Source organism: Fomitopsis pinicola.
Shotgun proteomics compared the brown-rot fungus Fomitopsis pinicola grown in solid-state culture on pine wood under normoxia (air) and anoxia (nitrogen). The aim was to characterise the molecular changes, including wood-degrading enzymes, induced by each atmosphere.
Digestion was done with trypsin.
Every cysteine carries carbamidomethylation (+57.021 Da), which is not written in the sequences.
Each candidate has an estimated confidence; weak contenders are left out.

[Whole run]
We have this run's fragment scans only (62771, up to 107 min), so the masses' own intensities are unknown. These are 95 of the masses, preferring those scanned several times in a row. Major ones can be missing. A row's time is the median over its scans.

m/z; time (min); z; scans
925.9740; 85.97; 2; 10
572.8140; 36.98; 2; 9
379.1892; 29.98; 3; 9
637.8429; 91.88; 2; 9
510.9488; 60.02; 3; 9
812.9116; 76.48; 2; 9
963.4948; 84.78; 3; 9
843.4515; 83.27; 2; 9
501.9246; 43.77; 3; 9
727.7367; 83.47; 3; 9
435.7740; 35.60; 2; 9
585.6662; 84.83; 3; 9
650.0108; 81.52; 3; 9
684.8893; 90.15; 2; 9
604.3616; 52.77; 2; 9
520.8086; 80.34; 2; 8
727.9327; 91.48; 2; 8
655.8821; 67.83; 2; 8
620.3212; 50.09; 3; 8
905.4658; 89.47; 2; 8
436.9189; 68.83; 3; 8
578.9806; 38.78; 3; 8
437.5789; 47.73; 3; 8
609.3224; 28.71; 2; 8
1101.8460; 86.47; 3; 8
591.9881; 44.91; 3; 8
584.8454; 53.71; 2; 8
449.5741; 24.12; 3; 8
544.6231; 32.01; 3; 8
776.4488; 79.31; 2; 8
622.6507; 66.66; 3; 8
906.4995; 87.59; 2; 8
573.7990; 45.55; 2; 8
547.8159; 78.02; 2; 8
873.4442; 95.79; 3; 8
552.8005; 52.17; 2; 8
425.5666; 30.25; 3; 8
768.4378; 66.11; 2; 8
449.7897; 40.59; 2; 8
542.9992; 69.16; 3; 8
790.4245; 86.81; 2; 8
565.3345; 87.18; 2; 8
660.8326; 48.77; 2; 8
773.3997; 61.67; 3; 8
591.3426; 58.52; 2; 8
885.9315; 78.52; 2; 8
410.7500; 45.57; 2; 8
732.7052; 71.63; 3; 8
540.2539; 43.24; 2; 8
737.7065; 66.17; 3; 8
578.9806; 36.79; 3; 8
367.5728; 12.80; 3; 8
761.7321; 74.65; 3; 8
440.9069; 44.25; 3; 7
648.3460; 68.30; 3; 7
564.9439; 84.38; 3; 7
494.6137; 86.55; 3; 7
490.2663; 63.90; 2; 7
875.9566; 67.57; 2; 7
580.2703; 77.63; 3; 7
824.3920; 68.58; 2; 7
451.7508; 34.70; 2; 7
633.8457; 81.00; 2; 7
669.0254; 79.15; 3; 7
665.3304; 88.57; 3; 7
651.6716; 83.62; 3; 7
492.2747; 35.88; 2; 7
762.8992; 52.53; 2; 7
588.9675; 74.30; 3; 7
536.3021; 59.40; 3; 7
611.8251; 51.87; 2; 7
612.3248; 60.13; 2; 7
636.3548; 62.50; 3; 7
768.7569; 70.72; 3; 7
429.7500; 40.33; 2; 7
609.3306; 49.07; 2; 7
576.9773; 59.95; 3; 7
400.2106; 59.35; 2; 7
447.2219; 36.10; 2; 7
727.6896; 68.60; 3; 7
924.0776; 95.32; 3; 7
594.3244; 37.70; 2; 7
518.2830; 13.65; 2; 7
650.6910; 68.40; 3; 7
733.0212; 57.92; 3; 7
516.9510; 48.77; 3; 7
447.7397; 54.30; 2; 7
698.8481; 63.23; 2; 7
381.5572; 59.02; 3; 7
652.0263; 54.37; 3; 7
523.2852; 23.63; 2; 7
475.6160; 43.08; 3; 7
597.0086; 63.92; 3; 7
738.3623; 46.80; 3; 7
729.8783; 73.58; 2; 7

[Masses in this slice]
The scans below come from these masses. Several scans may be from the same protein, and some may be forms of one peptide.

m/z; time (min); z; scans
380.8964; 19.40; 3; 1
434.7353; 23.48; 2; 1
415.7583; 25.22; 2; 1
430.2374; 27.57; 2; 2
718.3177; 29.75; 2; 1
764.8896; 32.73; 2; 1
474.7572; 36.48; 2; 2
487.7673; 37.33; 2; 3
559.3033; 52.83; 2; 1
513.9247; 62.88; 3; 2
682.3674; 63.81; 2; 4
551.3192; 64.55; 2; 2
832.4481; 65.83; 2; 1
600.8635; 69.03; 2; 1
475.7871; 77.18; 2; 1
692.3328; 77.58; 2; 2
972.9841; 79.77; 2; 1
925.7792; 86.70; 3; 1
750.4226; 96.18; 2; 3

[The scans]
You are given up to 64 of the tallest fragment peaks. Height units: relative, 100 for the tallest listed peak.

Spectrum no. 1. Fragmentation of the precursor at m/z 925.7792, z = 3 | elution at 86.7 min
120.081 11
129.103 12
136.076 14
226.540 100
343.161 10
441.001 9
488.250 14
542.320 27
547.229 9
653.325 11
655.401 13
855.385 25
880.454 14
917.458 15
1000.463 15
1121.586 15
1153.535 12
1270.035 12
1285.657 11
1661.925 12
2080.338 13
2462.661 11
Fragment ions:
y_5 653.325
y_7 +NI 880.454
y_9 +LQ 1121.586
b_10 1000.463
imm F 120.081
imm Y 136.076
Call: NLKGVNDGSDFSQEYLQNIYDSIR
Reliability: about even, 60%
Protein: SEC7 domain-containing protein (FOMPIDRAFT_100615, S8E6D5, Fomitopsis schrenkii), if the peptide is right

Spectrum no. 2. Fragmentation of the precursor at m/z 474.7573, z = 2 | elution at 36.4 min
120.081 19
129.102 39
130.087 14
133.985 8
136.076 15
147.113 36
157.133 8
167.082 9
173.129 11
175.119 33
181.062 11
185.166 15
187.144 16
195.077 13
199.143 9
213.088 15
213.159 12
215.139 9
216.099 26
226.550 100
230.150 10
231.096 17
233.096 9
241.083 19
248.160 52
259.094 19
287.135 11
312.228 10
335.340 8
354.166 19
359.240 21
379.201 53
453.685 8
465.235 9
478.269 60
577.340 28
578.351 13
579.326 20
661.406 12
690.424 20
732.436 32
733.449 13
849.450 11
Fragment ions:
y_1 +K 147.113
y_2 +T 248.160
y_3 +M 379.201
y_4 +V 478.269
y_5 +V 577.340
y_6 +L 690.424
b_2 +EE 259.094
y_1-H2O 129.102
y_1-NH3 130.087
y_2-H2O 230.150
b_2-H2O 241.083
b_3-H2O 354.166
a_2 231.096
internal-LVV 312.228
Call: EELVVMTK
Reliability: more likely than not, 75%
Close rivals: EEIVVMTK [less likely, 25%]
These differ only by I and L, which have the same mass.
Protein: NADP-dependent oxidoreductase domain-containing protein (FOMPIDRAFT_1054845, S8EYW1, Fomitopsis schrenkii)

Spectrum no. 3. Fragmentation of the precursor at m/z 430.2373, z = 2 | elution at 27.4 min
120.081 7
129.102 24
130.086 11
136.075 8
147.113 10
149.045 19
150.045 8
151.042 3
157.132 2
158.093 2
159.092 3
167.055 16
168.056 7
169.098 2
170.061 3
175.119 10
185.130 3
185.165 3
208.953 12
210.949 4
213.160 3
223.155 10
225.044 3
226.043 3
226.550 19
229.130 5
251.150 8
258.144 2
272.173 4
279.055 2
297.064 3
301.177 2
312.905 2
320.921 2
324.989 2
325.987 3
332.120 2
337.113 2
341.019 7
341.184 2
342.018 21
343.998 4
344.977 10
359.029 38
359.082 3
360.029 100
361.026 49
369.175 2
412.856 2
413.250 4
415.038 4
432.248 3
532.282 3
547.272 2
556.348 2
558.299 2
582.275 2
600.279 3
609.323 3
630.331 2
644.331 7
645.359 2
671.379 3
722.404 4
Fragment ions:
y_1 +K 147.113
y_5 609.323
y_6 +I 722.404
b_2 +HI 251.150
b_5 +FDS 600.279
y_1-H2O 129.102
y_1-NH3 130.086
a_2 223.155
imm F 120.081
Call: HIFDSIK
Reliability: highly likely, 85%
Protein: NADP-dependent oxidoreductase domain-containing protein (FOMPIDRAFT_1054845, S8EYW1, Fomitopsis schrenkii)

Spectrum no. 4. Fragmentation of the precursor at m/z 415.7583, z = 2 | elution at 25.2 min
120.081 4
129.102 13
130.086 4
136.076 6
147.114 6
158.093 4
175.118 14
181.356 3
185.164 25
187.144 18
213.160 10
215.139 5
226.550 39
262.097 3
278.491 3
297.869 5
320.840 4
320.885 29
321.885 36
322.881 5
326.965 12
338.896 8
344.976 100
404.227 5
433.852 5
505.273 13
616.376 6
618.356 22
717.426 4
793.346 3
Fragment ions:
y_1 +R 175.118
y_4 +GTA 404.227
y_5 +T 505.273
y_6 +L 618.356
y_7 +V 717.426
b_2 +LV 213.160
y_1-NH3 158.093
a_2 185.164
Call: LVLTGTAR
Reliability: almost certain, 99%
Protein: SEC7 domain-containing protein (FOMPIDRAFT_100615, S8E6D5, Fomitopsis schrenkii)

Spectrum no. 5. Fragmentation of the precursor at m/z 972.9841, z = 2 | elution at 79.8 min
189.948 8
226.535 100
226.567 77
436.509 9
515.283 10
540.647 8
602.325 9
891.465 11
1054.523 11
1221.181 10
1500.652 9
Fragment ions:
y_5 515.283
y_6 +S 602.325
y_9 +FAA 891.465
b_9 1054.523
Call: ITETFAEVYFAASPAEAK
Reliability: about even, 60%
Protein: SEC7 domain-containing protein (FOMPIDRAFT_100615, S8E6D5, Fomitopsis schrenkii), if the peptide is right

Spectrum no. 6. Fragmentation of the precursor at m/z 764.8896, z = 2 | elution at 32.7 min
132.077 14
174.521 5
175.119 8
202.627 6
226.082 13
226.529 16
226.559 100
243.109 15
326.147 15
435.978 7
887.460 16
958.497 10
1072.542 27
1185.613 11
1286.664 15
Fragment ions:
y_1 +R 175.119
y_8 887.460
y_9 +A 958.497
y_10 +N 1072.542
y_11 +L 1185.613
y_12 +T 1286.664
b_2 +NQ 243.109
b_2-NH3 226.082
b_3-H2O 326.147
Call: NQTLNASNSPIVDR
Reliability: highly likely, 90%
Protein: SEC7 domain-containing protein (FOMPIDRAFT_100615, S8E6D5, Fomitopsis schrenkii)

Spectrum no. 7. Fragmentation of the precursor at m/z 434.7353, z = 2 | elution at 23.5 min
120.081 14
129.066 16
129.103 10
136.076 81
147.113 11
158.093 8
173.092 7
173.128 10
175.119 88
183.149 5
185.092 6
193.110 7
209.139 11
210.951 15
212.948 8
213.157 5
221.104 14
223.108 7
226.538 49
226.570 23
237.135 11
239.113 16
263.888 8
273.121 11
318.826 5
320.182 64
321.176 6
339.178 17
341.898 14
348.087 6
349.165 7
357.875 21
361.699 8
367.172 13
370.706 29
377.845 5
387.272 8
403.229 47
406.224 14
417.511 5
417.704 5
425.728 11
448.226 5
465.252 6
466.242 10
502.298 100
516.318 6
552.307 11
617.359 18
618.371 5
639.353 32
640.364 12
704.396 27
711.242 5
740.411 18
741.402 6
Fragment ions: none made
Call: no reliable match

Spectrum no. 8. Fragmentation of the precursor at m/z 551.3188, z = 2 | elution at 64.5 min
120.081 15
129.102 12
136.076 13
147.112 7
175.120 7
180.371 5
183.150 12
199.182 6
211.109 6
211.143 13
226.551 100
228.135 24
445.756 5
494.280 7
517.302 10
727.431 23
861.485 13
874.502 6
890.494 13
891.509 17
Fragment ions:
y_1 +K 147.112
y_4 +IQE 517.302
y_6 +PI 727.431
y_7 +F 874.502
b_2 +LN 228.135
y_1-H2O 129.102
b_2-NH3 211.109
imm F 120.081
Call: LNFPIIQEK
Reliability: almost certain, 99%
Protein: Tryptophan synthase beta chain-like PALP domain-containing protein (FOMPIDRAFT_1060173, S8E756, Fomitopsis schrenkii)

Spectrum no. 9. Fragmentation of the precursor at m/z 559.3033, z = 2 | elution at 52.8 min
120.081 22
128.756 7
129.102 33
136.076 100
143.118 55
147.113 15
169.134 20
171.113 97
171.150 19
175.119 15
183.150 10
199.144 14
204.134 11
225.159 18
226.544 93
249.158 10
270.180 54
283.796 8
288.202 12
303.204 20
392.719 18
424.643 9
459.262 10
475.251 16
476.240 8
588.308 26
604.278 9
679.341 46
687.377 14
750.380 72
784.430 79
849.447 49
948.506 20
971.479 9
Fragment ions:
y_1 +R 175.119
y_5 459.262
y_6 +E 588.308
y_7 +V 687.377
y_8 +P 784.430
y_8^2 392.719
b_2 +GI 171.113
a_2 143.118
imm Y 136.076
Call: GIYPVEGLGGR
Reliability: highly likely, 95%
Protein: SEC7 domain-containing protein (FOMPIDRAFT_100615, S8E6D5, Fomitopsis schrenkii)

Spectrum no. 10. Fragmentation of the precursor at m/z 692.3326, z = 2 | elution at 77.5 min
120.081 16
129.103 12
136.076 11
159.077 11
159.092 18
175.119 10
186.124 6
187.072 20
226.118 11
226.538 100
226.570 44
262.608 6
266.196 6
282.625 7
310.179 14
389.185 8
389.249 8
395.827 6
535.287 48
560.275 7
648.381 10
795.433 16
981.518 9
Fragment ions:
y_2 +YK 310.179
y_4 +PQ 535.287
y_5 +L 648.381
y_6 +F 795.433
y_7 +W 981.518
b_2 +GE 187.072
y_1-H2O 129.103
a_2 159.077
internal-PQ 226.118
internal-PQY 389.185
imm F 120.081
imm Y 136.076
imm W 159.092
Call: GETDWFLPQYK
Reliability: almost certain, 99%
Protein: NADP-dependent oxidoreductase domain-containing protein (FOMPIDRAFT_1054845, S8EYW1, Fomitopsis schrenkii)

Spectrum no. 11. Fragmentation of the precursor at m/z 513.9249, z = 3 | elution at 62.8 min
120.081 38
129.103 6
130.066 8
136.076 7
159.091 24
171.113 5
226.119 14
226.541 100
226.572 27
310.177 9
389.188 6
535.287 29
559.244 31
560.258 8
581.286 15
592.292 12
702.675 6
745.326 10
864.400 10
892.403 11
Fragment ions:
y_2 +YK 310.177
y_4 +PQ 535.287
b_5 559.244
b_6 +W 745.326
b_7 +F 892.403
y_1-H2O 129.103
a_7 864.400
internal-PQ 226.119
imm F 120.081
imm Y 136.076
imm W 159.091
Call: RGETDWFLPQYK
Reliability: highly likely, 90%
Protein: NADP-dependent oxidoreductase domain-containing protein (FOMPIDRAFT_1054845, S8EYW1, Fomitopsis schrenkii)

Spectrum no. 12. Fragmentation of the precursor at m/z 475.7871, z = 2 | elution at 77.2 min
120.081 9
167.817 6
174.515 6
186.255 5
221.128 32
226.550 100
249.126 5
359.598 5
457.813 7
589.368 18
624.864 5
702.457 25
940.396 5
Fragment ions:
y_5 589.368
y_6 +L 702.457
b_2 +TF 249.126
a_2 221.128
imm F 120.081
Call: TFLTSLLR
Reliability: highly likely, 85%
Protein: Exportin-T (FOMPIDRAFT_1020008, S8DLX2, Fomitopsis schrenkii)

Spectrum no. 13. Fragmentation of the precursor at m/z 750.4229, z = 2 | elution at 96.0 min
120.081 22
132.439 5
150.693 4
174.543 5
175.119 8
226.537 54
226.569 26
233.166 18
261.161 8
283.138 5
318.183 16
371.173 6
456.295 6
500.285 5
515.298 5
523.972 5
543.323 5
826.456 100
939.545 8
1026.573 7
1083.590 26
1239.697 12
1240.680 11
Fragment ions:
y_1 +R 175.119
y_4 +PLA 456.295
y_5 +S 543.323
y_7 +PW 826.456
y_8 +I 939.545
y_9 +S 1026.573
y_10 +G 1083.590
y_12 +GV 1239.697
b_2 +LF 261.161
b_3 +G 318.183
a_2 233.166
internal-PWS 371.173
imm F 120.081
Call: LFGVGSIPWSPLAR
Reliability: almost certain, 99%
Protein: NADP-dependent oxidoreductase domain-containing protein (FOMPIDRAFT_1054845, S8EYW1, Fomitopsis schrenkii)

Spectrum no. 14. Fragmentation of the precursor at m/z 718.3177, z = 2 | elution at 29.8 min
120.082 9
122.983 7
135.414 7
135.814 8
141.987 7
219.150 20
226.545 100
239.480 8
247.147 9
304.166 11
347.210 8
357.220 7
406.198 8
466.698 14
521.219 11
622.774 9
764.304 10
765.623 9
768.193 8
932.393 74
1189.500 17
Fragment ions:
y_4 521.219
y_7 +GAD 764.304
y_9 +PA 932.393
y_9^2 466.698
y_12 +GAE 1189.500
b_2 +VF 247.147
b_3 +G 304.166
a_2 219.150
imm F 120.082
Call: VFGAEPAGADDCAR
Reliability: highly likely, 90%
Protein: Tryptophan synthase beta chain-like PALP domain-containing protein (FOMPIDRAFT_1060173, S8E756, Fomitopsis schrenkii)

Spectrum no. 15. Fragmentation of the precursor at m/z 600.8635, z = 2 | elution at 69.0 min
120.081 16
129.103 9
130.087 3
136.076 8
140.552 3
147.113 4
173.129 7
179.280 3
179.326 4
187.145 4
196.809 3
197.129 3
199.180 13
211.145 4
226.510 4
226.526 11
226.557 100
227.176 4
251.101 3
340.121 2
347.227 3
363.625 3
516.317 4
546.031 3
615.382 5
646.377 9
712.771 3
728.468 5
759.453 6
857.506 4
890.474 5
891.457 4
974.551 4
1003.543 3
Fragment ions:
y_1 +K 147.113
y_3 +LS 347.227
y_6 +GLE 646.377
y_7 +L 759.453
y_9 +NT 974.551
b_2 +LL 227.176
y_1-H2O 129.103
y_1-NH3 130.087
a_2 199.180
Call: LLNTLGLELSK
Reliability: almost certain, 99%
Protein: Exportin-T (FOMPIDRAFT_1020008, S8DLX2, Fomitopsis schrenkii)
Further peaks fit a co-eluting peptide: TDEELVDIIR (2+), giving y_4 516.317, y_5 615.382, y_6 728.468, y_7 857.506

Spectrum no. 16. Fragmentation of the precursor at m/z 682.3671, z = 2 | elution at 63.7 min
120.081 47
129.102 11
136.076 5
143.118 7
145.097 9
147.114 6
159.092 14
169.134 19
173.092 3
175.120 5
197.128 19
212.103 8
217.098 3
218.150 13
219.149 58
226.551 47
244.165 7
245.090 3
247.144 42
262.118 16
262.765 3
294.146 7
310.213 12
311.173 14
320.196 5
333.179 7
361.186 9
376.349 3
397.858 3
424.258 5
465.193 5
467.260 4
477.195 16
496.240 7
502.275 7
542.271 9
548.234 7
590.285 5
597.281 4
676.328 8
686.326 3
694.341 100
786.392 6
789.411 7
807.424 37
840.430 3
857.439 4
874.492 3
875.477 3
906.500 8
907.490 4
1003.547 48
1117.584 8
Fragment ions:
y_1 +K 147.114
y_2 +A 218.150
y_3 +D 333.179
y_4 +Y 496.240
y_5 +T 597.281
y_6 +P 694.341
y_7 +L 807.424
y_8 +V 906.500
y_9 +P 1003.547
y_9^2 502.275
y_10 +N 1117.584
b_2 +VF 247.144
b_3 +N 361.186
y_1-H2O 129.102
y_6-H2O 676.328
y_7-H2O 789.411
a_2 219.149
internal-PV-CO 169.134
internal-PV 197.128
internal-NP 212.103
internal-FN 262.118
internal-PVL 310.213
internal-NPV 311.173
internal-NPVL 424.258
internal-PTYD 477.195
internal-PTYDA 548.234
imm F 120.081
imm Y 136.076
Call: VFNPVLPTYDAK
Reliability: almost certain, 99%
Protein: NADP-dependent oxidoreductase domain-containing protein (FOMPIDRAFT_1054845, S8EYW1, Fomitopsis schrenkii)

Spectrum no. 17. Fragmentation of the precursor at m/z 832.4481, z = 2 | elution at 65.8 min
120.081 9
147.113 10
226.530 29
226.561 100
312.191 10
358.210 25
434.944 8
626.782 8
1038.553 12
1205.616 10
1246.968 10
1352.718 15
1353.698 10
Fragment ions:
y_1 +K 147.113
y_3 +PN 358.210
y_12 1205.616
y_13 +F 1352.718
b_3 +TPI 312.191
imm F 120.081
Call: TPIFTSSTLSASLPNK
Reliability: highly likely, 90%
Protein: Tryptophan synthase beta chain-like PALP domain-containing protein (FOMPIDRAFT_1060173, S8E756, Fomitopsis schrenkii)

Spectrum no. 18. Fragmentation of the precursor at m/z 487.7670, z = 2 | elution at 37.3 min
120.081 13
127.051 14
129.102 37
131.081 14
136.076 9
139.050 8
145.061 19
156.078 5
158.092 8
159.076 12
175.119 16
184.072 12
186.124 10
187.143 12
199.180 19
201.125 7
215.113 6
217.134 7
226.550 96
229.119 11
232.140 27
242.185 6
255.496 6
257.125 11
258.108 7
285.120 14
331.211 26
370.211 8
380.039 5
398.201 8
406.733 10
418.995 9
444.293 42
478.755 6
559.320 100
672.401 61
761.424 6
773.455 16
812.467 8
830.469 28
Fragment ions:
y_1 +R 175.119
y_2 +G 232.140
y_3 +V 331.211
y_4 +I 444.293
y_5 +D 559.320
y_6 +L 672.401
y_7 +T 773.455
y_8 +G 830.469
b_2 +GS 145.061
y_1-NH3 158.092
y_2-NH3 215.113
y_8-H2O 812.467
y_8-H2O^2 406.733
b_2-H2O 127.051
b_3-H2O 184.072
b_4-H2O 285.120
b_5-H2O 398.201
p-H2O^2 478.755
internal-GT-CO 131.081
internal-GT 159.076
internal-LD-CO 201.125
internal-LD 229.119
Call: GSGTLDIVGR
Reliability: almost certain, 99%
Protein: NADP-dependent oxidoreductase domain-containing protein (FOMPIDRAFT_1054845, S8EYW1, Fomitopsis schrenkii)

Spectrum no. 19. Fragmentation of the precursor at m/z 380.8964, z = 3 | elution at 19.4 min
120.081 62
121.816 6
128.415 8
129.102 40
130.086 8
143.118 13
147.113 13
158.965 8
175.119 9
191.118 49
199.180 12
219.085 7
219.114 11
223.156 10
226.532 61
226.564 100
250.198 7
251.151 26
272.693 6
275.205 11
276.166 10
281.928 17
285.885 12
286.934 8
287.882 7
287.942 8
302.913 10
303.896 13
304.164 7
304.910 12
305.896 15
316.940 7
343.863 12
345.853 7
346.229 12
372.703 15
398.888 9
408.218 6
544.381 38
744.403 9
Fragment ions:
y_1 +R 175.119
y_2 +T 276.166
y_7 744.403
y_7^2 372.703
y_8^2 +A 408.218
a_2 199.180
Call: LLVAPAKGDTR
Reliability: highly likely, 90%
Protein: SEC7 domain-containing protein (FOMPIDRAFT_100615, S8E6D5, Fomitopsis schrenkii)

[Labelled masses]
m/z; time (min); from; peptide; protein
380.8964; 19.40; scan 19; LLVAPAKGDTR; SEC7 domain-containing protein (S8E6D5)
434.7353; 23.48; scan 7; unassigned; -
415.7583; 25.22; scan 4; LVLTGTAR; SEC7 domain-containing protein (S8E6D5)
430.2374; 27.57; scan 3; HIFDSIK; NADP-dependent oxidoreductase domain-containing protein (S8EYW1)
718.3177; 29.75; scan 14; VFGAEPAGADDCAR; Tryptophan synthase beta chain-like PALP domain-containing protein (S8E756)
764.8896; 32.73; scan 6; NQTLNASNSPIVDR; SEC7 domain-containing protein (S8E6D5)
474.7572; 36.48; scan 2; EELVVMTK (I or L uncertain); NADP-dependent oxidoreductase domain-containing protein (S8EYW1)
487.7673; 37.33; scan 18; GSGTLDIVGR; NADP-dependent oxidoreductase domain-containing protein (S8EYW1)
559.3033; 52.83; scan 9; GIYPVEGLGGR; SEC7 domain-containing protein (S8E6D5)
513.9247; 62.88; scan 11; RGETDWFLPQYK; NADP-dependent oxidoreductase domain-containing protein (S8EYW1)
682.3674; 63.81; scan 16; VFNPVLPTYDAK; NADP-dependent oxidoreductase domain-containing protein (S8EYW1)
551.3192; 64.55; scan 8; LNFPIIQEK; Tryptophan synthase beta chain-like PALP domain-containing protein (S8E756)
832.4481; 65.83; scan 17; TPIFTSSTLSASLPNK; Tryptophan synthase beta chain-like PALP domain-containing protein (S8E756)
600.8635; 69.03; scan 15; LLNTLGLELSK; Exportin-T (S8DLX2)
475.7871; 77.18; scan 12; TFLTSLLR; Exportin-T (S8DLX2)
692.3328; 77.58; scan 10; GETDWFLPQYK; NADP-dependent oxidoreductase domain-containing protein (S8EYW1)
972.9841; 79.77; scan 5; ITETFAEVYFAASPAEAK (uncertain); SEC7 domain-containing protein (S8E6D5), if the peptide is right
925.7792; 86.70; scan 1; NLKGVNDGSDFSQEYLQNIYDSIR (uncertain); SEC7 domain-containing protein (S8E6D5), if the peptide is right
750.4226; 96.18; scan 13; LFGVGSIPWSPLAR; NADP-dependent oxidoreductase domain-containing protein (S8EYW1)

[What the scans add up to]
- Scans 2, 3, 10, 11, 13, 16 and 18: 7 peptides of NADP-dependent oxidoreductase domain-containing protein (FOMPIDRAFT_1054845, S8EYW1, Fomitopsis schrenkii). These scans cover residues 88-107, 130-136, 229-242 and 255-276 of its 347 residues.
- Scans 4, 6, 9 and 19: 4 peptides of SEC7 domain-containing protein (FOMPIDRAFT_100615, S8E6D5, Fomitopsis schrenkii). These scans cover residues 442-452, 496-506, 558-565 and 1233-1246 of its 1487 residues. Scans 1 and 5 may belong here too.
- Scans 8, 14 and 17: 3 peptides of Tryptophan synthase beta chain-like PALP domain-containing protein (FOMPIDRAFT_1060173, S8E756, Fomitopsis schrenkii). These scans cover residues 33-48, 211-224 and 251-259 of its 330 residues.
- Scans 12 and 15: 2 peptides of Exportin-T (FOMPIDRAFT_1020008, S8DLX2, Fomitopsis schrenkii). These scans cover residues 354-364 and 432-439 of its 1068 residues.